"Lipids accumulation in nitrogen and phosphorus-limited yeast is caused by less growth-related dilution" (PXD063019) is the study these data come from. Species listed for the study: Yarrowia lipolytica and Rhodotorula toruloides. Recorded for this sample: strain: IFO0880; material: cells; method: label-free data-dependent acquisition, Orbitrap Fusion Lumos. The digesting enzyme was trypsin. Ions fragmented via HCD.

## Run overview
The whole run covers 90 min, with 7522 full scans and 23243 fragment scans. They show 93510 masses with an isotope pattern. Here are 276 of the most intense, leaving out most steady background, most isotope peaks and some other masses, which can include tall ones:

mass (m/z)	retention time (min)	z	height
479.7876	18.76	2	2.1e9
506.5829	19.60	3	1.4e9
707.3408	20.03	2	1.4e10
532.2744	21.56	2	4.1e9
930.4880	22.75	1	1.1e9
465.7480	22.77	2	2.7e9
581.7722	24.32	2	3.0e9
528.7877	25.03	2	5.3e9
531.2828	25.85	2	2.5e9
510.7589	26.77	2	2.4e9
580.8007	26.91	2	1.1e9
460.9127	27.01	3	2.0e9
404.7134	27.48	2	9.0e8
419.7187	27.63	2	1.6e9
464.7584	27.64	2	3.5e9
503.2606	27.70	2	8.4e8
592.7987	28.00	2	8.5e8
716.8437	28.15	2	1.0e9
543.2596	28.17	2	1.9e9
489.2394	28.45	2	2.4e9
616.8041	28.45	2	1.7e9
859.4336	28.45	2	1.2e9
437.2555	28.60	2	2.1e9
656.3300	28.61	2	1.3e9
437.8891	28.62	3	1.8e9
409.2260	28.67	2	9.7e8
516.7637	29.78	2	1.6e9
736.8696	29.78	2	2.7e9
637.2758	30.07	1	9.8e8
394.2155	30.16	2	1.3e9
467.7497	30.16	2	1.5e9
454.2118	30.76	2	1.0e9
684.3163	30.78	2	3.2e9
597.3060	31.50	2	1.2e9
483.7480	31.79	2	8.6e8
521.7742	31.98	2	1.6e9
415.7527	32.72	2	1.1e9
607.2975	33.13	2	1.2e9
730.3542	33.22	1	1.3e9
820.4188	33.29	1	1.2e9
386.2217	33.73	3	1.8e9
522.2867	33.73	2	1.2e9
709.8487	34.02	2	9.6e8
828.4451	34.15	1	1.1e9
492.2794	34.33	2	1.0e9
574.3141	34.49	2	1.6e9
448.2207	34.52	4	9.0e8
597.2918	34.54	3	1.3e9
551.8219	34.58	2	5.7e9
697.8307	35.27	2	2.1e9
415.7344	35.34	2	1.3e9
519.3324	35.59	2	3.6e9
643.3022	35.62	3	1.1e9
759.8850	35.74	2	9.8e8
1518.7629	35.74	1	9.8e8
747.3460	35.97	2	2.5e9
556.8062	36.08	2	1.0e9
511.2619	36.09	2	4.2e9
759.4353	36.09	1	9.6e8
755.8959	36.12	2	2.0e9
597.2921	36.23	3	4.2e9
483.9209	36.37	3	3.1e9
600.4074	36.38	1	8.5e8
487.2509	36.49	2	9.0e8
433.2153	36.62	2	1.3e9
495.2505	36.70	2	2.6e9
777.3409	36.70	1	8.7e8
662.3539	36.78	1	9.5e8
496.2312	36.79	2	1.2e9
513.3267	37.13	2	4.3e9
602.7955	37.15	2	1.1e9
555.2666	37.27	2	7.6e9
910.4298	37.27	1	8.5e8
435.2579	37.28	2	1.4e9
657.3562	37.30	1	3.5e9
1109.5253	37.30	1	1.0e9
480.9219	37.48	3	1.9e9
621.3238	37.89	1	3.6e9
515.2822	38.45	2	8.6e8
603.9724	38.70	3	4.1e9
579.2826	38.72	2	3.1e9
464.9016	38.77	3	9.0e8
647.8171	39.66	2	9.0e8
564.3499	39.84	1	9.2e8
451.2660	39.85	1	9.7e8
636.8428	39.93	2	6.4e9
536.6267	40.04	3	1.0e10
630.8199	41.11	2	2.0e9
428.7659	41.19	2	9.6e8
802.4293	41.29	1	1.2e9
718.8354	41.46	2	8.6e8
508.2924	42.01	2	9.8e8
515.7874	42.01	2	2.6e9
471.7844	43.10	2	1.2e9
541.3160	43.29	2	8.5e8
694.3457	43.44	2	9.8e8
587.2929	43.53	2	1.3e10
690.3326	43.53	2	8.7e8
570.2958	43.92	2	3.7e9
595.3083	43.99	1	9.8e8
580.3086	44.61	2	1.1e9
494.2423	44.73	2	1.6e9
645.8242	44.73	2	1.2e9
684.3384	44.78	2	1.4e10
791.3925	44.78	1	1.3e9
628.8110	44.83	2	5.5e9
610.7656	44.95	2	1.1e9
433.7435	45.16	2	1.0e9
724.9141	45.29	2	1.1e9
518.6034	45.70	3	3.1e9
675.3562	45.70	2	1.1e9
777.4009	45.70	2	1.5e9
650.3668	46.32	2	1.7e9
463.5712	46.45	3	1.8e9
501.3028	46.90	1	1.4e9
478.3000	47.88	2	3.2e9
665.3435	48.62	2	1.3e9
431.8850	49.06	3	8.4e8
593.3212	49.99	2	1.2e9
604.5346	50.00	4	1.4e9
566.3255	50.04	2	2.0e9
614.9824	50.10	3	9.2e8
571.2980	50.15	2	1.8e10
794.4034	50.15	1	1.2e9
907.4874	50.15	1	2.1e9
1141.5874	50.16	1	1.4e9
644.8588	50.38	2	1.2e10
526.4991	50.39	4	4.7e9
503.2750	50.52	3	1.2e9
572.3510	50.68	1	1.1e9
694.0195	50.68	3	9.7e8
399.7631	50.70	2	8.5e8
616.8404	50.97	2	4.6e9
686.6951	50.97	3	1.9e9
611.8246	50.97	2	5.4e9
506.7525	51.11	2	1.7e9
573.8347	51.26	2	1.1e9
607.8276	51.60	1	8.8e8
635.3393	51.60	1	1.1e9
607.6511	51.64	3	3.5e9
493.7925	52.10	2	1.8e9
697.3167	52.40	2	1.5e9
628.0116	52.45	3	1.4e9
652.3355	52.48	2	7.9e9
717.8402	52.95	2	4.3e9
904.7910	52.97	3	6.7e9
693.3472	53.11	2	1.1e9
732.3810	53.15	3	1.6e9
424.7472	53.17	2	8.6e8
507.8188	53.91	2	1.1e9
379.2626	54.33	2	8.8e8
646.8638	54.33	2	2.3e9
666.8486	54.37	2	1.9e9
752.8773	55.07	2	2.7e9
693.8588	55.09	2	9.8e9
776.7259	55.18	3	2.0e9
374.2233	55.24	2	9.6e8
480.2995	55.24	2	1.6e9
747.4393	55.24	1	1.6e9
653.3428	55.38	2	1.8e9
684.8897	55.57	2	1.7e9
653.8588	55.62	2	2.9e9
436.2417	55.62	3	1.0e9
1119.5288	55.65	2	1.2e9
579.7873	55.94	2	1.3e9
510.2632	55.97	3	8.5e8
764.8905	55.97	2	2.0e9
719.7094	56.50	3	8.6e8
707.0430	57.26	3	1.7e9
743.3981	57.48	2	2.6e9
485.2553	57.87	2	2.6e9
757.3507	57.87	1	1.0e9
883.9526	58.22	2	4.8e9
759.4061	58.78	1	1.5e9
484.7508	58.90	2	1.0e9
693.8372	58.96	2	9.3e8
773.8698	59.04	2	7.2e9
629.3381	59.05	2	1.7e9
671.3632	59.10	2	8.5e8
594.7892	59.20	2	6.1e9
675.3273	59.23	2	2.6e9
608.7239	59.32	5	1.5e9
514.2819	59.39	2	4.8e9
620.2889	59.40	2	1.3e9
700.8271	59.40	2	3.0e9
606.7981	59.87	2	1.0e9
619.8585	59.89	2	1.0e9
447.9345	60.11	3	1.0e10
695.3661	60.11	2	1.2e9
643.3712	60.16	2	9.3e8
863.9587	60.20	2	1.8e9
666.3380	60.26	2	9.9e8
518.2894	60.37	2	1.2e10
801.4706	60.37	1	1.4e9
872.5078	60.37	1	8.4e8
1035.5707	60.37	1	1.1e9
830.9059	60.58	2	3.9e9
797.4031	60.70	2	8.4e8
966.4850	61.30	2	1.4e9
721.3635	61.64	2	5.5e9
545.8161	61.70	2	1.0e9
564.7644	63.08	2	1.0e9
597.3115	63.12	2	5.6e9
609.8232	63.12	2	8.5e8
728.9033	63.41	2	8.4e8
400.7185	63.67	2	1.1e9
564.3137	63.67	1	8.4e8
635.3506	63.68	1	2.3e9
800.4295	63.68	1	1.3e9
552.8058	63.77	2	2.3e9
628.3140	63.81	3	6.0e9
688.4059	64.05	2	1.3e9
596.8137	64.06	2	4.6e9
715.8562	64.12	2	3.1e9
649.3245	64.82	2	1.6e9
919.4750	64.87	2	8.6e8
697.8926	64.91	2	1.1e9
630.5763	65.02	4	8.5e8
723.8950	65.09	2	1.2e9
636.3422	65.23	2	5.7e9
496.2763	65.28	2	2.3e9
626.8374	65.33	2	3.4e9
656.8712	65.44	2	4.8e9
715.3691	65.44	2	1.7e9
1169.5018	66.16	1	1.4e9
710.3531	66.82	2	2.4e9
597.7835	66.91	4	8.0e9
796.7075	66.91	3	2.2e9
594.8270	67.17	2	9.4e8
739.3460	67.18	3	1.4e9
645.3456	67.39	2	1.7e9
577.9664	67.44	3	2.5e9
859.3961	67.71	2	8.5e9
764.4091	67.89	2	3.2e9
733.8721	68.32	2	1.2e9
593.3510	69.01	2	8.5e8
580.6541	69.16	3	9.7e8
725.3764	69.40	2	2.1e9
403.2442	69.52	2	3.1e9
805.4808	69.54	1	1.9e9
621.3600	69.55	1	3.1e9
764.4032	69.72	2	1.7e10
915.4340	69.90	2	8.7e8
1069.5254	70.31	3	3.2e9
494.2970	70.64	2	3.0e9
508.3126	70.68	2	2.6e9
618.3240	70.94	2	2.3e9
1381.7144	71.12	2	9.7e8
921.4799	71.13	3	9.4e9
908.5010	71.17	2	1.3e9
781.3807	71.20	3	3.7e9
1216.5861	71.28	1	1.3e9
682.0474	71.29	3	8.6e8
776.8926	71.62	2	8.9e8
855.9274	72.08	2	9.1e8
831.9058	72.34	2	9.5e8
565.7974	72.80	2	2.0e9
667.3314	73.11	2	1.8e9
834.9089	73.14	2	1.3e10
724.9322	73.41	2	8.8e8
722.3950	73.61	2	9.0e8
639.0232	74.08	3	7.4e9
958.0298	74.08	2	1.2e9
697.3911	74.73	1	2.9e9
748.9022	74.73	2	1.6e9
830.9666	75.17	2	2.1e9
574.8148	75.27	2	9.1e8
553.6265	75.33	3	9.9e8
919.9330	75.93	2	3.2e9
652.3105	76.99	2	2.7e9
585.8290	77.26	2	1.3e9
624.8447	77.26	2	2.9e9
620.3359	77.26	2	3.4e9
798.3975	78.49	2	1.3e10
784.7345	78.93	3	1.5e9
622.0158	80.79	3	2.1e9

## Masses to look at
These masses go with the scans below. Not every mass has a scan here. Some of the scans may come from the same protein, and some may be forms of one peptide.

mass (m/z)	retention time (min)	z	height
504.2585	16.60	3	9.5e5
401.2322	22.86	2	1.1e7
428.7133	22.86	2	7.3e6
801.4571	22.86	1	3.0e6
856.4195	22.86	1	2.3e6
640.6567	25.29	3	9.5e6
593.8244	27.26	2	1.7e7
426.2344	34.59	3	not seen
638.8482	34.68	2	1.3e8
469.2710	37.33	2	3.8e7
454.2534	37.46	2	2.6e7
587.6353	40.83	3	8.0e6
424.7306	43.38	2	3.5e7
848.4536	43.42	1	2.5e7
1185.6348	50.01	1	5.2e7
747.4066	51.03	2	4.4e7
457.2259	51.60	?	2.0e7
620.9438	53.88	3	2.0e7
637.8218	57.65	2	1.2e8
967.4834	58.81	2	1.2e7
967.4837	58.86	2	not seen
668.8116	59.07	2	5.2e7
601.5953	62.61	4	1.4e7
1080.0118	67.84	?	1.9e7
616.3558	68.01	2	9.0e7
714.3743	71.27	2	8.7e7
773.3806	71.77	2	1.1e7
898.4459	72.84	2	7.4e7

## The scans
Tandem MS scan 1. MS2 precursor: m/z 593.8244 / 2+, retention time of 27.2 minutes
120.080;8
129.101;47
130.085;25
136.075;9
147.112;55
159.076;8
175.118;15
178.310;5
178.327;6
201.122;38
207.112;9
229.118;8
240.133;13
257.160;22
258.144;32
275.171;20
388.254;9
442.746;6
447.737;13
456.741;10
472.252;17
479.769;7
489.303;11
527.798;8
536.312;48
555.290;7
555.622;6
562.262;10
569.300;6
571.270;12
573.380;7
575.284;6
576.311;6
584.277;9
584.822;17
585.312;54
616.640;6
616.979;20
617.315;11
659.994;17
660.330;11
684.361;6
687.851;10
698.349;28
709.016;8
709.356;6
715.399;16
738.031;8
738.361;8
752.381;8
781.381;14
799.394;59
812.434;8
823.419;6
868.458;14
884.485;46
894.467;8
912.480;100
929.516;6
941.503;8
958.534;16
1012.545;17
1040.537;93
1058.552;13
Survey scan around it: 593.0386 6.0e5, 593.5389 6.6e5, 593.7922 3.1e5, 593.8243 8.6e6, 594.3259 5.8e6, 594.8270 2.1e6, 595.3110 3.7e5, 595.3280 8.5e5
Peak assignments: 147.112 y1 +K, 275.171 y2 +Q, 388.254 y3 +L, 489.303 y4 +T, 715.399 y6 +PE, 958.534 y8 +SR, 479.769 y8 2+, 536.312 y9 2+ +L, 229.118 b2 +DL, 472.252 b4 +SR, 569.300 b5 +P, 698.349 b6 +E, 799.394 b7 +T, 912.480 b8 +L, 456.741 b8 2+, 1040.537 b9 +Q, 129.101 y1-H2O, 130.085 y1-NH3, 257.160 y2-H2O, 258.144 y2-NH3, 941.503 y8-NH3, 527.798 y9-NH3 2+, 781.381 b7-H2O, 894.467 b8-H2O, 447.737 b8-H2O 2+, 201.122 a2, 884.485 a8, 1012.545 a9, 584.822 precursor-H2O 2+, 585.312 precursor-NH3 2+
Proposed sequence: DLSRPETLQK [99%]
From: glycerol kinase (FGENESH: predicted gene_14.241, A0A0K3CQU6)

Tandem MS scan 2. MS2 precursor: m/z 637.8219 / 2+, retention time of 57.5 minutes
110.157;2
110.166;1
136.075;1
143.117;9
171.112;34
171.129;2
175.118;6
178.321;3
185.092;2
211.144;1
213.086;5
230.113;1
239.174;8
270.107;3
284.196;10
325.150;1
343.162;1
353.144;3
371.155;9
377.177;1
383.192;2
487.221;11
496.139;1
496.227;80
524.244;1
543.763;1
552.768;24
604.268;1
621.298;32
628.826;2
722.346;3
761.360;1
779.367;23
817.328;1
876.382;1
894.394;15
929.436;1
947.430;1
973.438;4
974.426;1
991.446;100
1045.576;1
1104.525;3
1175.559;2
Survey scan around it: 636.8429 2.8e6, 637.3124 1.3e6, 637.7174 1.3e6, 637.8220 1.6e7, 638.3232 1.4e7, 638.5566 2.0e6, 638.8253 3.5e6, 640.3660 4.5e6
Peak assignments: 175.118 y1 +R, 377.177 y3 +SD, 524.244 y4 +F, 621.298 y5 +P, 722.346 y6 +T, 779.367 y7 +G, 894.394 y8 +D, 991.446 y9 +P, 496.227 y9 2+, 1104.525 y10 +L, 552.768 y10 2+, 1175.559 y11 +A, 171.112 b2 +VA, 284.196 b3 +L, 604.268 y5-NH3, 761.360 y7-H2O, 876.382 y8-H2O, 973.438 y9-H2O, 974.426 y9-NH3, 487.221 y9-H2O 2+, 543.763 y10-H2O 2+, 143.117 a2, 185.092 internal PD-CO, 211.144 internal LP, 213.086 internal PD, 270.107 internal PDG, 371.155 internal PDGT, 383.192 internal LPDG
Proposed sequence: VALPDGTPFSDR [99%]
From: ZZ-type domain-containing protein (FGENESH: predicted gene_8.162, A0A0K3CMQ8)

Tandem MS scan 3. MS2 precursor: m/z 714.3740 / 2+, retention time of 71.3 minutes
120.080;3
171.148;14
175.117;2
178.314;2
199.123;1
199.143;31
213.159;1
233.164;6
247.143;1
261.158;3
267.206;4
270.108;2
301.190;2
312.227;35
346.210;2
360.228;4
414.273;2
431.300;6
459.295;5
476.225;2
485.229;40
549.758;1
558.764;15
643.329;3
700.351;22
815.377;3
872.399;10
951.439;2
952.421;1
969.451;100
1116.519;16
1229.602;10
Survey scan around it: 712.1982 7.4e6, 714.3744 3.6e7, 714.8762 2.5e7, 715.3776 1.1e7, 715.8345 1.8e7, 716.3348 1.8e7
Peak assignments: 175.117 y1 +R, 643.329 y6, 700.351 y7 +G, 815.377 y8 +D, 872.399 y9 +G, 969.451 y10 +P, 485.229 y10 2+, 1116.519 y11 +F, 558.764 y11 2+, 1229.602 y12 +L, 199.143 b2 +VV, 312.227 b3 +L, 459.295 b4 +F, 951.439 y10-H2O, 952.421 y10-NH3, 476.225 y10-H2O 2+, 549.758 y11-H2O 2+, 171.148 a2, 431.300 a4, 213.159 internal VL, 233.164 internal LF-CO, 261.158 internal LF, 270.108 internal PGD, 360.228 internal VLF, 120.080 immonium F
Proposed sequence: VVLFPGDGPGGWAR [99%]
From: FGENESH: predicted gene_3.505 protein (FGENESH: predicted gene_3.505, A0A0K3CBC2)

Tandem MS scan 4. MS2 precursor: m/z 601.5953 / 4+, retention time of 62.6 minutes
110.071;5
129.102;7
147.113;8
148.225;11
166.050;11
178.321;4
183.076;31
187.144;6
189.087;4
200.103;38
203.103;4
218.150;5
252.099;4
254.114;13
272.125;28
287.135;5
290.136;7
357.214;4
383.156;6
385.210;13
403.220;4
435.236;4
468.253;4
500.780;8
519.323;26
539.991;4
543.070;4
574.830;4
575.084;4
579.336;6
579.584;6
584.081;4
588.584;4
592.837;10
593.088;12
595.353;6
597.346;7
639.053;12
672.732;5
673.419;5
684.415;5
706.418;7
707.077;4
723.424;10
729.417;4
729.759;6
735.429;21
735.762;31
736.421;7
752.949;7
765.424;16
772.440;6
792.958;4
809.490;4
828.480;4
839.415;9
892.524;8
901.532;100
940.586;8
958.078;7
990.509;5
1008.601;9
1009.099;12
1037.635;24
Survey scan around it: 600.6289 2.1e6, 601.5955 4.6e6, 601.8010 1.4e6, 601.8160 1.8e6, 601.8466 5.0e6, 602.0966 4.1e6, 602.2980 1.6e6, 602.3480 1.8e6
Peak assignments: 147.113 y1 +K, 218.150 y2 +A, 673.419 y7, 940.586 y10 +PGI, 1037.635 y11 +P, 519.323 y11 2+, 684.415 y14 2+ +TTK, 752.949 y15 2+ +H, 809.490 y16 2+ +L, 539.991 y16 3+, 901.532 y18 2+ +PS, 958.078 y19 2+ +I, 639.053 y19 3+, 1008.601 y20 2+ +T, 672.732 y20 3+, 706.418 y21 3+ +T, 735.429 y22 3+ +S, 200.103 b2 +AQ, 287.135 b3 +S, 729.417 b22 3+, 129.102 y1-H2O, 892.524 y18-H2O 2+, 183.076 b2-NH3, 597.346 precursor-NH3 4+, 189.087 internal ST, 203.103 internal TT, 272.125 internal STT-H2O, 290.136 internal STT, 403.220 internal STTI, 435.236 internal PSLH, 110.071 immonium H, 735.762 y22 3+ 13C, 1009.099 y20 2+ 13C
Proposed sequence: AQSTTIPSLHTTKPPGISALALAK [99%]
From: Pre-mRNA-processing factor 19 (FGENESH: predicted gene_1.769, A0A0K3C7T7)

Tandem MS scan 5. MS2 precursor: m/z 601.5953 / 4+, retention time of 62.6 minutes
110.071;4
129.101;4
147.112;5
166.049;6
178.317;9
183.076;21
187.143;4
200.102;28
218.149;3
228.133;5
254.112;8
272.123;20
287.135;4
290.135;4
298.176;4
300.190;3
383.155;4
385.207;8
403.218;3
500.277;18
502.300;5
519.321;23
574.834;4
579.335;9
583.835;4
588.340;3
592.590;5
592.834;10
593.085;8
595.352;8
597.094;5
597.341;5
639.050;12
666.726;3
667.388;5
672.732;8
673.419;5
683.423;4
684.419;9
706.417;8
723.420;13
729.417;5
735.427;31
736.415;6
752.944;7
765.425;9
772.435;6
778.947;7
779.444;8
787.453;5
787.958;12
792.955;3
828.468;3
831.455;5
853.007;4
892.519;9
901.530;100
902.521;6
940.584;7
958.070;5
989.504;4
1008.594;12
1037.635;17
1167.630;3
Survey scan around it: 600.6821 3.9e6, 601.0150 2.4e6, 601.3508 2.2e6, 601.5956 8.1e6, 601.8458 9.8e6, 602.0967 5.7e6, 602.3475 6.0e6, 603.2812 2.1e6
The same precursor as scan 4 and at about the same time. The peaks in common include scan 4's y15 2+, y18 2+, y19 2+, y19 3+, y20 2+, y20 3+, y21 3+ and y22 3+.
Peak assignments: 147.112 y1 +K, 218.149 y2 +A, 673.419 y7, 940.584 y10 +PGI, 1037.635 y11 +P, 519.321 y11 2+, 684.419 y14 2+ +TTK, 752.944 y15 2+ +H, 502.300 y15 3+, 853.007 y17 2+ +SL, 901.530 y18 2+ +P, 958.070 y19 2+ +I, 639.050 y19 3+, 1008.594 y20 2+ +T, 672.732 y20 3+, 706.417 y21 3+ +T, 735.427 y22 3+ +S, 583.835 y23 4+ +Q, 200.102 b2 +AQ, 287.135 b3 +S, 729.417 b22 3+, 129.101 y1-H2O, 892.519 y18-H2O 2+, 183.076 b2-NH3, 597.094 precursor-H2O 4+, 597.341 precursor-NH3 4+, 272.123 internal STT-H2O, 290.135 internal STT, 298.176 internal IPS, 403.218 internal STTI, 110.071 immonium H
Proposed sequence: AQSTTIPSLHTTKPPGISALALAK [99%]
From: Pre-mRNA-processing factor 19 (FGENESH: predicted gene_1.769, A0A0K3C7T7)

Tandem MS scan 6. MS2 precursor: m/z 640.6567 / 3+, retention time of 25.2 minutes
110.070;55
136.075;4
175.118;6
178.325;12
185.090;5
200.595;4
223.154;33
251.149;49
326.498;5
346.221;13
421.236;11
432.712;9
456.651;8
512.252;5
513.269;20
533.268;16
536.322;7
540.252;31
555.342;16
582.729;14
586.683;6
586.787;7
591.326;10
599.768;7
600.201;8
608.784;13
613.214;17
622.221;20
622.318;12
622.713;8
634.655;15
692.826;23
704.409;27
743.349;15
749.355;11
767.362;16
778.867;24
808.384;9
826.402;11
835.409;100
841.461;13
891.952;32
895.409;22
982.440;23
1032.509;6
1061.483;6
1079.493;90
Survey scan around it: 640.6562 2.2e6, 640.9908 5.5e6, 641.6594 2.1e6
Peak assignments: 175.118 y1 +R, 533.268 y5, 808.384 y8 +SST, 895.409 y9 +S, 982.440 y10 +S, 1079.493 y11 +P, 540.252 y11 2+, 608.784 y12 2+ +H, 692.826 y14 2+ +PA, 743.349 y15 2+ +T, 778.867 y16 2+ +A, 835.409 y17 2+ +L, 891.952 y18 2+ +L, 251.149 b2 +HL, 536.322 b5 +LAT, 704.409 b7 +PA, 841.461 b8 +H, 421.236 b8 2+, 1061.483 y11-H2O, 826.402 y17-H2O 2+, 346.221 b3-H2O, 223.154 a2, 634.655 precursor-H2O 3+, 185.090 internal PS, 110.070 immonium H
Proposed sequence: HLLATPAHPSSSSTPSSSR [99%]
From: RED-like N-terminal domain-containing protein (FGENESH: predicted gene_1.322, A0A0K3CBE8)

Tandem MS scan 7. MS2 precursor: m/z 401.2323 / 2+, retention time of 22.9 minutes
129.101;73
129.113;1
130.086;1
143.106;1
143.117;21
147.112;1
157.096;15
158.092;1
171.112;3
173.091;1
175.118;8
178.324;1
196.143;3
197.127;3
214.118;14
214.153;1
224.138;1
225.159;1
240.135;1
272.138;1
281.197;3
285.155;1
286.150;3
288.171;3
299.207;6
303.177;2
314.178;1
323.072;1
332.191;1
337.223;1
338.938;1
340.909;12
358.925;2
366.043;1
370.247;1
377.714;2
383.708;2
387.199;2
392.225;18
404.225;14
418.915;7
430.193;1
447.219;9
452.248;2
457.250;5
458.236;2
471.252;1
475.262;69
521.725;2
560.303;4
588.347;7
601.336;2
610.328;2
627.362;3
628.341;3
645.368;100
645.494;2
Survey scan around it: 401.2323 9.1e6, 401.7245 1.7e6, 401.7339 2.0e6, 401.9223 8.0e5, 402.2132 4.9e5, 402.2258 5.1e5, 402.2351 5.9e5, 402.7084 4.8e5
Peak assignments: 175.118 y1 +R, 303.177 y2 +Q, 404.225 y3 +T, 475.262 y4 +A, 588.347 y5 +I, 645.368 y6 +G, 157.096 b2 +GV, 214.118 b3 +G, 158.092 y1-NH3, 286.150 y2-NH3, 387.199 y3-NH3, 457.250 y4-H2O, 458.236 y4-NH3, 627.362 y6-H2O, 628.341 y6-NH3, 314.178 y6-H2O 2+, 129.101 a2, 392.225 precursor-H2O 2+, 143.117 internal GI-CO, 171.112 internal GI, 173.091 internal AT, 129.113 immonium R
Proposed sequence: GVGIATQR [99%]
From: glycerol kinase (FGENESH: predicted gene_14.241, A0A0K3CQU6)

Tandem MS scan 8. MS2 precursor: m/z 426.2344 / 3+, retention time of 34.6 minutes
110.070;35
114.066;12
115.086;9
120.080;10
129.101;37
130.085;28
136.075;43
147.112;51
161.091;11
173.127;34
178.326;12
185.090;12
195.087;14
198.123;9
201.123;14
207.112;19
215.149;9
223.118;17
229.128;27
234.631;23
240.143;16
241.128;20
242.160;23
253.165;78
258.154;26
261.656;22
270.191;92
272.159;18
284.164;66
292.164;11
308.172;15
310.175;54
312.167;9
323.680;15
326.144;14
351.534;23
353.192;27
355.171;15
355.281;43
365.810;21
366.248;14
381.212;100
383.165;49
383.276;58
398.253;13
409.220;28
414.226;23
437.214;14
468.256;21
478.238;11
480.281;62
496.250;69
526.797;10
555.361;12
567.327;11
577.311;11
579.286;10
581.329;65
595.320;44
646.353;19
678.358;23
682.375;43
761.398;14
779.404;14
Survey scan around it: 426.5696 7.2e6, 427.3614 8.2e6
Peak assignments: 147.112 y1 +K, 310.175 y2 +Y, 381.212 y3 +A, 480.281 y4 +V, 581.329 y5 +T, 682.375 y6 +T, 326.144 b3 +STH, 383.165 b4 +G, 496.250 b5 +L, 595.320 b6 +V, 129.101 y1-H2O, 130.085 y1-NH3, 292.164 y2-H2O, 478.238 b5-H2O, 577.311 b6-H2O, 678.358 b7-H2O, 779.404 b8-H2O, 161.091 a2, 355.171 a4, 468.256 a5, 567.327 a6, 173.127 internal VT-CO, 195.087 internal HG, 201.123 internal VT, 272.159 internal TVA, 308.172 internal HGL, 409.220 internal THGL, 110.070 immonium H, 136.075 immonium Y
Proposed sequence: STHGLVTTVAYK [99%]
From: glycerol kinase (FGENESH: predicted gene_14.241, A0A0K3CQU6)

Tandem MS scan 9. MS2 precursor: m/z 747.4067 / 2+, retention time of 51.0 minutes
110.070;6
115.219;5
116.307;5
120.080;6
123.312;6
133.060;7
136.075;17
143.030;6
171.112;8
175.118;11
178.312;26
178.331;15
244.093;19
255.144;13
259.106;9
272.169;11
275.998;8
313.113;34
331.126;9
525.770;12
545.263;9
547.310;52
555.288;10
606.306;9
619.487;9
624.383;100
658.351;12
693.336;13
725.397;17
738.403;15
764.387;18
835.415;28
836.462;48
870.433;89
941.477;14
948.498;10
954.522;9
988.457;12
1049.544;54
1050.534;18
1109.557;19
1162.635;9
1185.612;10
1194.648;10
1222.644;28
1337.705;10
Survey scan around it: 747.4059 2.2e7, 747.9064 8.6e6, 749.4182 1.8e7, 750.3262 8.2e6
Peak assignments: no ion series assigned
Proposed sequence: unidentified
A peptide near this m/z would explain some peaks: DQSITIAASSGLSDK [z=2] - 244.093 b2, 331.126 b3, 606.306 y6, 835.415 y9, 948.498 y10, 1049.544 y11, 1162.635 y12

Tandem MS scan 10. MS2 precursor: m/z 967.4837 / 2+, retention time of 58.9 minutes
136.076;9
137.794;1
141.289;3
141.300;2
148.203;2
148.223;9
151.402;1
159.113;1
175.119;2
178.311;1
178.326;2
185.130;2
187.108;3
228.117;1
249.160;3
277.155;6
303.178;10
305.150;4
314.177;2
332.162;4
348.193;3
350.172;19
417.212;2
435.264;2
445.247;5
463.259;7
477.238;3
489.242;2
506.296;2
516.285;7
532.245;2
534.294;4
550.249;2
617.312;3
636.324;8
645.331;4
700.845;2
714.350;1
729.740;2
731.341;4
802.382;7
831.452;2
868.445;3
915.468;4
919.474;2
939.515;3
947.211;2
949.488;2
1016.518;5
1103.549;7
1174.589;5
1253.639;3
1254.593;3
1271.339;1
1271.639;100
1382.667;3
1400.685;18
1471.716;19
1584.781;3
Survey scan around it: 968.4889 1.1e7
Peak assignments: 175.119 y1 +R, 303.178 y3 +GA, 489.242 y5 +AD, 731.341 y8 +NGA, 802.382 y9 +A, 915.468 y10 +L, 1016.518 y11 +T, 1103.549 y12 +S, 1174.589 y13 +A, 1271.639 y14 +P, 636.324 y14 2+, 1400.685 y15 +E, 700.845 y15 2+, 1471.716 y16 +A, 187.108 b2 +SV, 350.172 b3 +Y, 463.259 b4 +L, 534.294 b5 +A, 1253.639 y14-H2O, 1382.667 y15-H2O, 332.162 b3-H2O, 445.247 b4-H2O, 516.285 b5-H2O, 645.331 b6-H2O, 159.113 a2, 435.264 a4, 506.296 a5, 185.130 internal LA, 249.160 internal YL-CO, 277.155 internal YL, 348.193 internal YLA, 477.238 internal YLAE, 136.076 immonium Y
Proposed sequence: SVYLAEPASTLANGAADGAR [99%]
From: Indole-diterpene biosynthesis protein PaxU (AAT19DRAFT_14396, A0A2T0ABJ5)

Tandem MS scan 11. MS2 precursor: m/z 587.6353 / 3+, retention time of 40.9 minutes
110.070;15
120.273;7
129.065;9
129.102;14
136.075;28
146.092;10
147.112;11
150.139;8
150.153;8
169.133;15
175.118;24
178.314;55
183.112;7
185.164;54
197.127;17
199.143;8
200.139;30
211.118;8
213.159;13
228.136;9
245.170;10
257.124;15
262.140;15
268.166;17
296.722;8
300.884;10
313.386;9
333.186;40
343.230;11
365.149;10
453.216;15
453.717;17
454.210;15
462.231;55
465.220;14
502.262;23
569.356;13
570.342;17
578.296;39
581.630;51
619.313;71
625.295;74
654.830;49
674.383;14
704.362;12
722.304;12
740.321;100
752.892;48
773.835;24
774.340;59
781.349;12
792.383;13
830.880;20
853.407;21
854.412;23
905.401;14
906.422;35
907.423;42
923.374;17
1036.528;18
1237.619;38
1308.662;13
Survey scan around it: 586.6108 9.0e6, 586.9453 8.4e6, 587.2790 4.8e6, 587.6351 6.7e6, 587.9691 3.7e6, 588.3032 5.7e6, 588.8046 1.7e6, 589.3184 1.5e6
Peak assignments: 175.118 y1 +R, 674.383 y6, 1237.619 y11, 619.313 y11 2+, 1308.662 y12 +A, 654.830 y12 2+, 704.362 y13 2+ +V, 752.892 y14 2+ +P, 502.262 y14 3+, 257.124 b2 +QQ, 581.630 precursor-H2O 3+, 268.166 internal PVA, 110.070 immonium H
Proposed sequence: QQPVAPEEAHLESGIR [90%]
From: RHTO0S10e07316g1_1 (RHTO0S_10e07316g, A0A061B5N6)

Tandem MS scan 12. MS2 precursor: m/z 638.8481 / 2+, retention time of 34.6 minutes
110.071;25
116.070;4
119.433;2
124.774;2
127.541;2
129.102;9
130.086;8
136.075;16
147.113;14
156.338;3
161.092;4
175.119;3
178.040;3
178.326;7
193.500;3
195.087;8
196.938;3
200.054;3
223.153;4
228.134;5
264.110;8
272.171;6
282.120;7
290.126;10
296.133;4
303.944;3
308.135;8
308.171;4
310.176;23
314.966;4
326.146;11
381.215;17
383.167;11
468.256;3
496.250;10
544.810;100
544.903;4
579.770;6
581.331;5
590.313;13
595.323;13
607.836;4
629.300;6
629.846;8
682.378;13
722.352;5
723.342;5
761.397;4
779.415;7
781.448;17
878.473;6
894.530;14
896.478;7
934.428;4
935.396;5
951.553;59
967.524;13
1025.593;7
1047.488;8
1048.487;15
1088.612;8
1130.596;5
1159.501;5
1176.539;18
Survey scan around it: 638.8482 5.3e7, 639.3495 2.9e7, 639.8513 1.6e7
Same neutral mass as scan 8, at another charge and at about the same time. Recurring here: that scan's b4, b5, b6, y1, y2, y3, y5 and y6.
Peak assignments: 147.113 y1 +K, 310.176 y2 +Y, 381.215 y3 +A, 581.331 y5 +TV, 682.378 y6 +T, 781.448 y7 +V, 894.530 y8 +L, 951.553 y9 +G, 1088.612 y10 +H, 544.810 y10 2+, 326.146 b3 +STH, 383.167 b4 +G, 496.250 b5 +L, 595.323 b6 +V, 896.478 b9 +TTV, 967.524 b10 +A, 1130.596 b11 +Y, 129.102 y1-H2O, 130.086 y1-NH3, 308.135 b3-H2O, 878.473 b9-H2O, 161.092 a2, 468.256 a5, 629.846 precursor-H2O 2+, 195.087 internal HG, 296.133 internal THG, 308.171 internal HGL, 110.071 immonium H, 136.075 immonium Y
Proposed sequence: STHGLVTTVAYK [99%]
From: glycerol kinase (FGENESH: predicted gene_14.241, A0A0K3CQU6)

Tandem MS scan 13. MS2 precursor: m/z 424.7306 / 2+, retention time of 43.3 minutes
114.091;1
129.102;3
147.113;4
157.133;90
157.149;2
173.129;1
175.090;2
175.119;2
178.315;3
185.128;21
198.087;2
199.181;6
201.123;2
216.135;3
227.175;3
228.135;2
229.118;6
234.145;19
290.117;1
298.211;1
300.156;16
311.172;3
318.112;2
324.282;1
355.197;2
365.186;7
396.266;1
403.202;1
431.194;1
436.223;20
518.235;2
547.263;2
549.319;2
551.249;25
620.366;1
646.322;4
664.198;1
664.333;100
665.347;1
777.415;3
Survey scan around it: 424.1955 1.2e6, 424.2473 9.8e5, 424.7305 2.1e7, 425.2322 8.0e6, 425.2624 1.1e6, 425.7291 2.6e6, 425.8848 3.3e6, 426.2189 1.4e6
Peak assignments: 147.113 y1 +K, 234.145 y2 +S, 365.186 y3 +M, 436.223 y4 +A, 551.249 y5 +D, 664.333 y6 +L, 777.415 y7 +I, 185.128 b2 +AI, 298.211 b3 +L, 129.102 y1-H2O, 216.135 y2-H2O, 646.322 y6-H2O, 157.133 a2, 199.181 internal IL-CO, 201.123 internal LD-CO, 227.175 internal IL, 229.118 internal LD, 290.117 internal AMS, 300.156 internal LDA, 318.112 internal DAM, 431.194 internal LDAM
Proposed sequence: AILDAMSK [98%]
From: glycerol kinase (FGENESH: predicted gene_14.241, A0A0K3CQU6)

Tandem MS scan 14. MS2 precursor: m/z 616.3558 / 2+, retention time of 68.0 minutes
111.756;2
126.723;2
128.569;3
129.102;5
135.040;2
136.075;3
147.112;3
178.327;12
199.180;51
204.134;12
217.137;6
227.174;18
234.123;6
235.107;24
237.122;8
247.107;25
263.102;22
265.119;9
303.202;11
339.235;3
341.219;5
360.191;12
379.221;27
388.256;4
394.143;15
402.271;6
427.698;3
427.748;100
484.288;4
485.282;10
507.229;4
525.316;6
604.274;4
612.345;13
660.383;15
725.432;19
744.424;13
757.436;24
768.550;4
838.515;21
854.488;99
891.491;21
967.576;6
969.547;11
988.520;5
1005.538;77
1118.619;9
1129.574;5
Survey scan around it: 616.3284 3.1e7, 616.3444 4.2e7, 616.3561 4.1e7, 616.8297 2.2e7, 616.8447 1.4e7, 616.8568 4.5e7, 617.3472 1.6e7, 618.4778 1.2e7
Peak assignments: 147.112 y1 +K, 204.134 y2 +G, 303.202 y3 +V, 402.271 y4 +V, 744.424 y7 +ENV, 891.491 y8 +F, 1005.538 y9 +N, 1118.619 y10 +I, 227.174 b2 +II, 341.219 b3 +N, 129.102 y1-H2O, 199.180 a2
Proposed sequence: IINFENVVVGK [99%]
From: Medium-chain specific acyl-CoA dehydrogenase, mitochondrial (AAT19DRAFT_12570, A0A2T0AGM9)
Probable second peptide in the scan: DFMLLSHLQK [z=2] - 263.102 b2, 388.256 y3, 394.143 b3, 507.229 b4, 525.316 y4, 612.345 y5, 725.432 y6, 838.515 y7, 969.547 y8

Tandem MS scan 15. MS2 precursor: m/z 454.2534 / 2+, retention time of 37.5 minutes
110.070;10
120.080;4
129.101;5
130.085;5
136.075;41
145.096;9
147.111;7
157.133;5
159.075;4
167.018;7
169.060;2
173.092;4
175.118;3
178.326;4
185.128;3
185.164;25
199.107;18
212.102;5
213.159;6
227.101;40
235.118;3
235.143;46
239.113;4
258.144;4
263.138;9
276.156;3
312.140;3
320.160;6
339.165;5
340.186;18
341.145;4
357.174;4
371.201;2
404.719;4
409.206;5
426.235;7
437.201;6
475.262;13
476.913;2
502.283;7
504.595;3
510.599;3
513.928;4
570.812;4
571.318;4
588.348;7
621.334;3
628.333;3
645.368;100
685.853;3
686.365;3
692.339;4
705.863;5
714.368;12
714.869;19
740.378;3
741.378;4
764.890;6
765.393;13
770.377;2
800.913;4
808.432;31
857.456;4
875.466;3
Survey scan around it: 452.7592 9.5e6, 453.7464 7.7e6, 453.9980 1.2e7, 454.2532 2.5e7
Peak assignments: 175.118 y1 +R, 475.262 y4 +SNV, 588.348 y5 +L, 645.368 y6 +G, 808.432 y7 +Y, 404.719 y7 2+, 263.138 b2 +VY, 320.160 b3 +G, 371.201 y3-NH3, 571.318 y5-NH3, 628.333 y6-NH3, 235.143 a2, 258.144 internal GLS, 136.075 immonium Y
Proposed sequence: VYGLSNVR [95%]
From: BY PROTMAP: gi|647402285|emb|CDR48567.1| RHTO0S18e02960g1_1 [Rhodosporidium toruloides] (FGENESH: predicted gene_4.17, A0A0K3CCW3)

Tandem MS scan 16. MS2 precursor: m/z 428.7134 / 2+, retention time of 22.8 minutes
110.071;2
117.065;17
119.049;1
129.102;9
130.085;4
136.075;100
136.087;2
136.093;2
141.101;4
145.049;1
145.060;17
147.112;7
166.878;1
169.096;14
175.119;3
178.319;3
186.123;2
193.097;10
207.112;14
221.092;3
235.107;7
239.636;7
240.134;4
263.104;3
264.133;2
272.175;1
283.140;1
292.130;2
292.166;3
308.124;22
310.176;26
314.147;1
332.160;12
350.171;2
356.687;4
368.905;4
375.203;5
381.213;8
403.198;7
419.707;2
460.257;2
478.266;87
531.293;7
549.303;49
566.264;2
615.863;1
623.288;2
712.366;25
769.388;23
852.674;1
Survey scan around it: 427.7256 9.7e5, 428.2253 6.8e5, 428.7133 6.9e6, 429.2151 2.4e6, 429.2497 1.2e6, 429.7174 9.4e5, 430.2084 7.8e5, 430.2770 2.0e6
Peak assignments: 147.112 y1 +K, 310.176 y2 +Y, 381.213 y3 +A, 478.266 y4 +P, 239.636 y4 2+, 549.303 y5 +A, 712.366 y6 +Y, 356.687 y6 2+, 769.388 y7 +G, 145.060 b2 +SG, 308.124 b3 +Y, 129.102 y1-H2O, 130.085 y1-NH3, 292.166 y2-H2O, 460.257 y4-H2O, 117.065 a2, 419.707 precursor-H2O 2+, 141.101 internal AP-CO, 169.096 internal AP, 193.097 internal GY-CO, 207.112 internal YA-CO, 221.092 internal GY, 235.107 internal YA, 240.134 internal APA, 292.130 internal GYA, 332.160 internal YAP, 403.198 internal YAPA, 136.075 immonium Y
Proposed sequence: SGYAPAYK [99%]
From: ZZ-type domain-containing protein (FGENESH: predicted gene_8.162, A0A0K3CMQ8)

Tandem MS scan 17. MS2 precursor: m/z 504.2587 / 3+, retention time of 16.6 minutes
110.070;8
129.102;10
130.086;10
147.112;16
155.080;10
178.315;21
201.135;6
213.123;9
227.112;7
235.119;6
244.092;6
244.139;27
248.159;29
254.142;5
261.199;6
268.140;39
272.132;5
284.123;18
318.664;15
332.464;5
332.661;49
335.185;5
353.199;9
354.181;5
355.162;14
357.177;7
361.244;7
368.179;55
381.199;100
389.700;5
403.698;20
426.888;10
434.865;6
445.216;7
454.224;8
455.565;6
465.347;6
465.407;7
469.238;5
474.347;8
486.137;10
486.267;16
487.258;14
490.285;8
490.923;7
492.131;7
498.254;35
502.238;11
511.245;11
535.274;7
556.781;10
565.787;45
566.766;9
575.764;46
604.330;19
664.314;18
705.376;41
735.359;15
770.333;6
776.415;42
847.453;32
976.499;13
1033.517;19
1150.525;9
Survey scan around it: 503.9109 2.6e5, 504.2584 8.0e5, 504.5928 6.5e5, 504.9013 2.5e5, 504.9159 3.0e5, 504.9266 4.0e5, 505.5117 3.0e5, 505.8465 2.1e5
Peak assignments: 147.112 y1 +K, 248.159 y2 +T, 361.244 y3 +I, 490.285 y4 +E, 604.330 y5 +N, 705.376 y6 +T, 776.415 y7 +A, 847.453 y8 +A, 976.499 y9 +E, 1033.517 y10 +G, 565.787 y11 2+ +P, 244.139 b2 +SR, 381.199 b3 +H, 535.274 b5 +PG, 268.140 b5 2+, 664.314 b6 +E, 332.661 b6 2+, 735.359 b7 +A, 368.179 b7 2+, 403.698 b8 2+ +A, 454.224 b9 2+ +T, 511.245 b10 2+ +N, 1150.525 b11 +E, 575.764 b11 2+, 129.102 y1-H2O, 130.086 y1-NH3, 556.781 y11-H2O 2+, 227.112 b2-NH3, 445.216 b9-H2O 2+, 502.238 b10-H2O 2+, 566.766 b11-H2O 2+, 498.254 precursor-H2O 3+, 155.080 internal PG, 235.119 internal HP, 244.092 internal NE, 284.123 internal PGE, 355.162 internal PGEA, 357.177 internal NEI, 110.070 immonium H
Proposed sequence: SRHPGEAATNEITK [99%]
From: BY PROTMAP: gi|647402285|emb|CDR48567.1| RHTO0S18e02960g1_1 [Rhodosporidium toruloides] (FGENESH: predicted gene_4.17, A0A0K3CCW3)

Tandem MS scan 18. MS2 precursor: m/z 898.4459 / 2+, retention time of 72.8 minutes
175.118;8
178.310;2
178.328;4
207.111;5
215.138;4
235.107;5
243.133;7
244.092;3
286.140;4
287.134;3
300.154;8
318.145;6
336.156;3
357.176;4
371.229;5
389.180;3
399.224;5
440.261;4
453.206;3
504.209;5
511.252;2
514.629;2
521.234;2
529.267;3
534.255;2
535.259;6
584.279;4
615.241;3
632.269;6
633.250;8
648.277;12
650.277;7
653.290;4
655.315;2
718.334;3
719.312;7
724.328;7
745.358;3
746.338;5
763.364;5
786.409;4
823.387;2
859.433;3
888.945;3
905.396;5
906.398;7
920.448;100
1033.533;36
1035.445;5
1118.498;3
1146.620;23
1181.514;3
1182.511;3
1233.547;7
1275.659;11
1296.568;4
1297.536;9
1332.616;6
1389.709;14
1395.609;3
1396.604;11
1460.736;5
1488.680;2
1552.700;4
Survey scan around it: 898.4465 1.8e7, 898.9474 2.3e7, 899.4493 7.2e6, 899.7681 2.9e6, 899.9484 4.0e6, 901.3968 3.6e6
Peak assignments: 175.118 y1 +R, 453.206 y3 +YD, 653.290 y5 +AE, 724.328 y6 +A, 823.387 y7 +V, 920.448 y8 +P, 1033.533 y9 +I, 1146.620 y10 +I, 1275.659 y11 +E, 1389.709 y12 +N, 1460.736 y13 +A, 235.107 b2 +SF, 336.156 b3 +T, 521.234 b5 +AN, 650.277 b6 +E, 763.364 b7 +I, 318.145 b3-H2O, 389.180 b4-H2O, 504.209 b5-NH3, 632.269 b6-H2O, 633.250 b6-NH3, 745.358 b7-H2O, 746.338 b7-NH3, 207.111 a2, 215.138 internal EI-CO, 243.133 internal EI, 244.092 internal NE, 287.134 internal TAN, 357.176 internal NEI
Proposed sequence: SFTANEIIPVAAEYDR [99%]
From: Medium-chain specific acyl-CoA dehydrogenase, mitochondrial (AAT19DRAFT_12570, A0A2T0AGM9)

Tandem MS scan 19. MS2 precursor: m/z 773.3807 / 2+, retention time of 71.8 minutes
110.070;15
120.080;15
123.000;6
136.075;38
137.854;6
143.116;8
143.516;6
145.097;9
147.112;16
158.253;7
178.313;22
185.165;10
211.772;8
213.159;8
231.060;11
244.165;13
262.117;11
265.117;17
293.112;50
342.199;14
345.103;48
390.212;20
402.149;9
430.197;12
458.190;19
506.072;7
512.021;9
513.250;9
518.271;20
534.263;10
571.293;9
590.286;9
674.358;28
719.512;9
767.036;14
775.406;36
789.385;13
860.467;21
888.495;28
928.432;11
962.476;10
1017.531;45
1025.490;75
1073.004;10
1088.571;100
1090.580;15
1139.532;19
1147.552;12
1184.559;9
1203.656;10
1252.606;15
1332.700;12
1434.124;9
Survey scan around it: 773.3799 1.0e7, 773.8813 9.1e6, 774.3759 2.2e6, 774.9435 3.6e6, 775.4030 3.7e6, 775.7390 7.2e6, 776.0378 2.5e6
Peak assignments: 147.112 y1 +K, 390.212 y3 +WG, 518.271 y4 +Q, 674.358 y6 +GV, 775.406 y7 +T, 888.495 y8 +L, 1017.531 y9 +E, 1088.571 y10 +A, 231.060 b2 +DD, 345.103 b3 +N, 458.190 b4 +I, 1139.532 b11-NH3
Proposed sequence: DDNIAELTGVQWGK [99%]
From: Pre-mRNA-processing factor 19 (FGENESH: predicted gene_1.769, A0A0K3C7T7)

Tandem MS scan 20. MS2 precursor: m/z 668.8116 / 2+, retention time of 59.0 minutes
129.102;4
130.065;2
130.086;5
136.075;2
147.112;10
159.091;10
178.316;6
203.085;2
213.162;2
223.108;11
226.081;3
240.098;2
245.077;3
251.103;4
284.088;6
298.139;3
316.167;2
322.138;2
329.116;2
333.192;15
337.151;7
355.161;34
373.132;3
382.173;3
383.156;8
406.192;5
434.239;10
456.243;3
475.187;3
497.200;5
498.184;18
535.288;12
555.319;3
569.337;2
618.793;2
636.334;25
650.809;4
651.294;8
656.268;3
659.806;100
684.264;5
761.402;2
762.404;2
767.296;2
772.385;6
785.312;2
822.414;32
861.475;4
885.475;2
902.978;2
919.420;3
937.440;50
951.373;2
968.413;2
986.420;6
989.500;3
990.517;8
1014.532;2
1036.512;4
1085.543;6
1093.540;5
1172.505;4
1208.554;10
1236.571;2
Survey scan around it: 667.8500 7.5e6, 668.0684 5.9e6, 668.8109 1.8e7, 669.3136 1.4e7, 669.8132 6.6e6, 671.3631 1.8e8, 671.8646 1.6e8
Peak assignments: 147.112 y1 +K, 333.192 y2 +W, 434.239 y3 +T, 535.288 y4 +T, 636.334 y5 +T, 822.414 y6 +W, 937.440 y7 +D, 1036.512 y8 +V, 1093.540 y9 +G, 1208.554 y10 +D, 129.102 y1-H2O, 130.086 y1-NH3, 316.167 y2-NH3, 226.081 b2-H2O, 284.088 b3-NH3, 382.173 b4-H2O, 383.156 b4-NH3, 497.200 b5-H2O, 498.184 b5-NH3, 684.264 b6-NH3, 785.312 b7-NH3, 986.420 b9-H2O, 1172.505 b10-H2O, 659.806 precursor-H2O 2+, 159.091 immonium W
Proposed sequence: QDGVDWTTTWK [99%]
From: Mitochondrial genome maintenance protein MGM101 (AAT19DRAFT_12508, A0A2T0AGH4)

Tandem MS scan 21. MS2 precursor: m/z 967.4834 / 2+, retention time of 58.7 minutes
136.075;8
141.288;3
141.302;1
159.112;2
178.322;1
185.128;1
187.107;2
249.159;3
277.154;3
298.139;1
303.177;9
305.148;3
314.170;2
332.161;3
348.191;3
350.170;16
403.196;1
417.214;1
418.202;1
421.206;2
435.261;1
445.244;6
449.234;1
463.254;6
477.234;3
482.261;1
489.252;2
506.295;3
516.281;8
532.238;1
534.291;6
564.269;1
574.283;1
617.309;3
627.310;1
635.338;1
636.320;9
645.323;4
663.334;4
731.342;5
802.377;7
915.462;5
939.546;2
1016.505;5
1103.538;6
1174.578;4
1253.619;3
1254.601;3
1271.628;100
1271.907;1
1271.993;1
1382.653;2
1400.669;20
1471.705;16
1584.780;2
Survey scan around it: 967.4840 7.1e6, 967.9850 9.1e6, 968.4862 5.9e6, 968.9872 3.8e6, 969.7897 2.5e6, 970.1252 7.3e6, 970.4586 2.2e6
Same precursor as scan 10 and at about the same time. Shared peaks include scan 10's y10, y11, y12, y13, y14, y14 2+, y15 and y16.
Peak assignments: 303.177 y3 +GAR, 418.202 y4 +D, 731.342 y8, 802.377 y9 +A, 915.462 y10 +L, 1016.505 y11 +T, 1103.538 y12 +S, 1174.578 y13 +A, 1271.628 y14 +P, 636.320 y14 2+, 1400.669 y15 +E, 1471.705 y16 +A, 1584.780 y17 +L, 187.107 b2 +SV, 350.170 b3 +Y, 463.254 b4 +L, 534.291 b5 +A, 663.334 b6 +E, 449.234 y10-H2O 2+, 1253.619 y14-H2O, 1254.601 y14-NH3, 627.310 y14-H2O 2+, 1382.653 y15-H2O, 332.161 b3-H2O, 445.244 b4-H2O, 516.281 b5-H2O, 645.323 b6-H2O, 159.112 a2, 435.261 a4, 506.295 a5, 635.338 a6, 185.128 internal LA, 249.159 internal YL-CO, 277.154 internal YL, 298.139 internal AEP, 314.170 internal LAE, 348.191 internal YLA, 477.234 internal YLAE, 136.075 immonium Y
Proposed sequence: SVYLAEPASTLANGAADGAR [99%]
From: Indole-diterpene biosynthesis protein PaxU (AAT19DRAFT_14396, A0A2T0ABJ5)

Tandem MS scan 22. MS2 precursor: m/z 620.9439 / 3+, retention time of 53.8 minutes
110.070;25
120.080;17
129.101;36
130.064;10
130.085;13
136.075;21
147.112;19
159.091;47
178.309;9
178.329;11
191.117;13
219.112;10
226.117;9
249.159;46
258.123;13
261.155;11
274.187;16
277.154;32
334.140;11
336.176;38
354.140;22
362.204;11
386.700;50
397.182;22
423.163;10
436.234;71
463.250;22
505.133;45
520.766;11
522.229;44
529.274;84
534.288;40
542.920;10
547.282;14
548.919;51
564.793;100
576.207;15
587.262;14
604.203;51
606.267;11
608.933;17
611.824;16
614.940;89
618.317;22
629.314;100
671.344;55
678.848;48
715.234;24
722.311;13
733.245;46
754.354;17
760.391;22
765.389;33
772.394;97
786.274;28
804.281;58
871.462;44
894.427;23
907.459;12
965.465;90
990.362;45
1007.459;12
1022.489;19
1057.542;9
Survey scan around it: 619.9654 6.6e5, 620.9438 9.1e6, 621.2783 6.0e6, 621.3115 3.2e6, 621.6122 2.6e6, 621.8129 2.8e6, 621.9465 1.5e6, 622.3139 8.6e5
Peak assignments: 147.112 y1 +K, 261.155 y2 +N, 362.204 y3 +T, 463.250 y4 +T, 534.288 y5 +A, 671.344 y6 +H, 336.176 y6 2+, 772.394 y7 +T, 386.700 y7 2+, 871.462 y8 +V, 436.234 y8 2+, 1057.542 y9 +W, 529.274 y9 2+, 564.793 y10 2+ +A, 629.314 y11 2+ +E, 678.848 y12 2+ +V, 548.919 y14 3+ +HC[Trioxidation], 587.262 y15 3+ +D, 354.140 b3 +TDH, 505.133 b4 +C[Trioxidation], 604.203 b5 +V, 733.245 b6 +E, 804.281 b7 +A, 990.362 b8 +W, 129.101 y1-H2O, 130.085 y1-NH3, 520.766 y9-NH3 2+, 715.234 b6-H2O, 786.274 b7-H2O, 576.207 a5, 614.940 precursor-H2O 3+, 258.123 internal AW, 110.070 immonium H, 159.091 immonium W
Proposed sequence: TDHC[Trioxidation]VEAWVTHATTNK [90%]
From: Mitochondrial genome maintenance protein MGM101 (AAT19DRAFT_12508, A0A2T0AGH4)

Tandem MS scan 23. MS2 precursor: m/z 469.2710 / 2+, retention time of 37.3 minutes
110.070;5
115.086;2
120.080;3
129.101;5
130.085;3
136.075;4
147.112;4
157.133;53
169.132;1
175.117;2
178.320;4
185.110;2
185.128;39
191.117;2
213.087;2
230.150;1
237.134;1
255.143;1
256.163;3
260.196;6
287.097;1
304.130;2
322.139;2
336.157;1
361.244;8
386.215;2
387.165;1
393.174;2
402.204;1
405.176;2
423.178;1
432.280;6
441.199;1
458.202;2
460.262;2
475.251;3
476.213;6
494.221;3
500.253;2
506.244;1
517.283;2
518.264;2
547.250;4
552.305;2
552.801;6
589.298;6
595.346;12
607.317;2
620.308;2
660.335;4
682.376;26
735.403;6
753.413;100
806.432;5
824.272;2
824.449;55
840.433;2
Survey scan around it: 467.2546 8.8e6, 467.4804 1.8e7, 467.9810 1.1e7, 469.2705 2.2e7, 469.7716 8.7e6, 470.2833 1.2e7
Peak assignments: 147.112 y1 +K, 260.196 y2 +L, 361.244 y3 +T, 432.280 y4 +A, 595.346 y5 +Y, 682.376 y6 +S, 753.413 y7 +A, 824.449 y8 +A, 185.128 b2 +LA, 256.163 b3 +A, 129.101 y1-H2O, 130.085 y1-NH3, 735.403 y7-H2O, 806.432 y8-H2O, 660.335 b7-H2O, 157.133 a2, 460.262 precursor-H2O 2+, 304.130 internal ASY-H2O, 322.139 internal ASY, 336.157 internal YAT, 393.174 internal AASY, 136.075 immonium Y
Proposed sequence: LAASYATLK [99%]
From: Uncharacterized protein (FGENESH: predicted gene_5.342, A0A0K3CI94)

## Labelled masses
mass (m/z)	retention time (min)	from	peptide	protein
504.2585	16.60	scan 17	SRHPGEAATNEITK	BY PROTMAP: gi|647402285|emb|CDR48567.1| RHTO0S18e02960g1_1 [Rhodosporidium toruloides] (A0A0K3CCW3)
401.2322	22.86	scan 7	GVGIATQR	glycerol kinase (A0A0K3CQU6)
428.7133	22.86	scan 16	SGYAPAYK	ZZ-type domain-containing protein (A0A0K3CMQ8)
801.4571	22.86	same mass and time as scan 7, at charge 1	GVGIATQR	glycerol kinase (A0A0K3CQU6)
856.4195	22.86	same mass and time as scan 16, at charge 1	SGYAPAYK	ZZ-type domain-containing protein (A0A0K3CMQ8)
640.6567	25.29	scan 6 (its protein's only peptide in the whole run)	HLLATPAHPSSSSTPSSSR	RED-like N-terminal domain-containing protein (A0A0K3CBE8) (rests on one peptide)
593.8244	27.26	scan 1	DLSRPETLQK	glycerol kinase (A0A0K3CQU6)
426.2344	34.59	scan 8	STHGLVTTVAYK	glycerol kinase (A0A0K3CQU6)
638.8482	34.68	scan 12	STHGLVTTVAYK	glycerol kinase (A0A0K3CQU6)
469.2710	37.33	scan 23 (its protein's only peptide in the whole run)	LAASYATLK	Uncharacterized protein (A0A0K3CI94) (rests on one peptide)
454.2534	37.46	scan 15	VYGLSNVR	BY PROTMAP: gi|647402285|emb|CDR48567.1| RHTO0S18e02960g1_1 [Rhodosporidium toruloides] (A0A0K3CCW3)
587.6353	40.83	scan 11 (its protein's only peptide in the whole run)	QQPVAPEEAHLESGIR	RHTO0S10e07316g1_1 (A0A061B5N6) (rests on one peptide)
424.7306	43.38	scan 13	AILDAMSK	glycerol kinase (A0A0K3CQU6)
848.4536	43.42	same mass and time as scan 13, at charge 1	AILDAMSK	glycerol kinase (A0A0K3CQU6)
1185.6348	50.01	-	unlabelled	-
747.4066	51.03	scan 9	unlabelled	-
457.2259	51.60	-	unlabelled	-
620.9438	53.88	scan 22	TDHC[Trioxidation]VEAWVTHATTNK	Mitochondrial genome maintenance protein MGM101 (A0A2T0AGH4)
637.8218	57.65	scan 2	VALPDGTPFSDR	ZZ-type domain-containing protein (A0A0K3CMQ8)
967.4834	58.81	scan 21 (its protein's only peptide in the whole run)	SVYLAEPASTLANGAADGAR	Indole-diterpene biosynthesis protein PaxU (A0A2T0ABJ5) (rests on one peptide)
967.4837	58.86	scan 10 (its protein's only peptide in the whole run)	SVYLAEPASTLANGAADGAR	Indole-diterpene biosynthesis protein PaxU (A0A2T0ABJ5) (rests on one peptide)
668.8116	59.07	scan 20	QDGVDWTTTWK	Mitochondrial genome maintenance protein MGM101 (A0A2T0AGH4)
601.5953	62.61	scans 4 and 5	AQSTTIPSLHTTKPPGISALALAK	Pre-mRNA-processing factor 19 (A0A0K3C7T7)
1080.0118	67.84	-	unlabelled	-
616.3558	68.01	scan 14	IINFENVVVGK	Medium-chain specific acyl-CoA dehydrogenase, mitochondrial (A0A2T0AGM9)
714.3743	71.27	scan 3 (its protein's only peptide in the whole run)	VVLFPGDGPGGWAR	FGENESH: predicted gene_3.505 protein (A0A0K3CBC2) (rests on one peptide)
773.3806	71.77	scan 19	DDNIAELTGVQWGK	Pre-mRNA-processing factor 19 (A0A0K3C7T7)
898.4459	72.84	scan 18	SFTANEIIPVAAEYDR	Medium-chain specific acyl-CoA dehydrogenase, mitochondrial (A0A2T0AGM9)

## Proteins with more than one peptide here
- Scans 1, 7, 8, 12 and 13: 4 peptides of glycerol kinase (FGENESH: predicted gene_14.241, A0A0K3CQU6). These scans cover residues 116-123, 337-348, 447-454 and 537-546 of its 588 residues.
- Scans 2 and 16: 2 peptides of ZZ-type domain-containing protein (FGENESH: predicted gene_8.162, A0A0K3CMQ8). These scans cover residues 159-166 and 734-745 of its 888 residues.
- Scans 4, 5 and 19: 2 peptides of Pre-mRNA-processing factor 19 (FGENESH: predicted gene_1.769, A0A0K3C7T7). These scans cover residues 206-229 and 494-507 of its 1389 residues.
- Scans 14 and 18: 2 peptides of Medium-chain specific acyl-CoA dehydrogenase, mitochondrial (AAT19DRAFT_12570, A0A2T0AGM9). These scans cover residues 51-66 and 244-254 of its 416 residues.
- Scans 15 and 17: 2 peptides of BY PROTMAP: gi|647402285|emb|CDR48567.1| RHTO0S18e02960g1_1 [Rhodosporidium toruloides] (FGENESH: predicted gene_4.17, A0A0K3CCW3). These scans cover residues 203-216 and 581-588 of its 630 residues.
- Scans 20 and 22: 2 peptides of Mitochondrial genome maintenance protein MGM101 (AAT19DRAFT_12508, A0A2T0AGH4). These scans cover residues 137-147 and 278-293 of its 311 residues.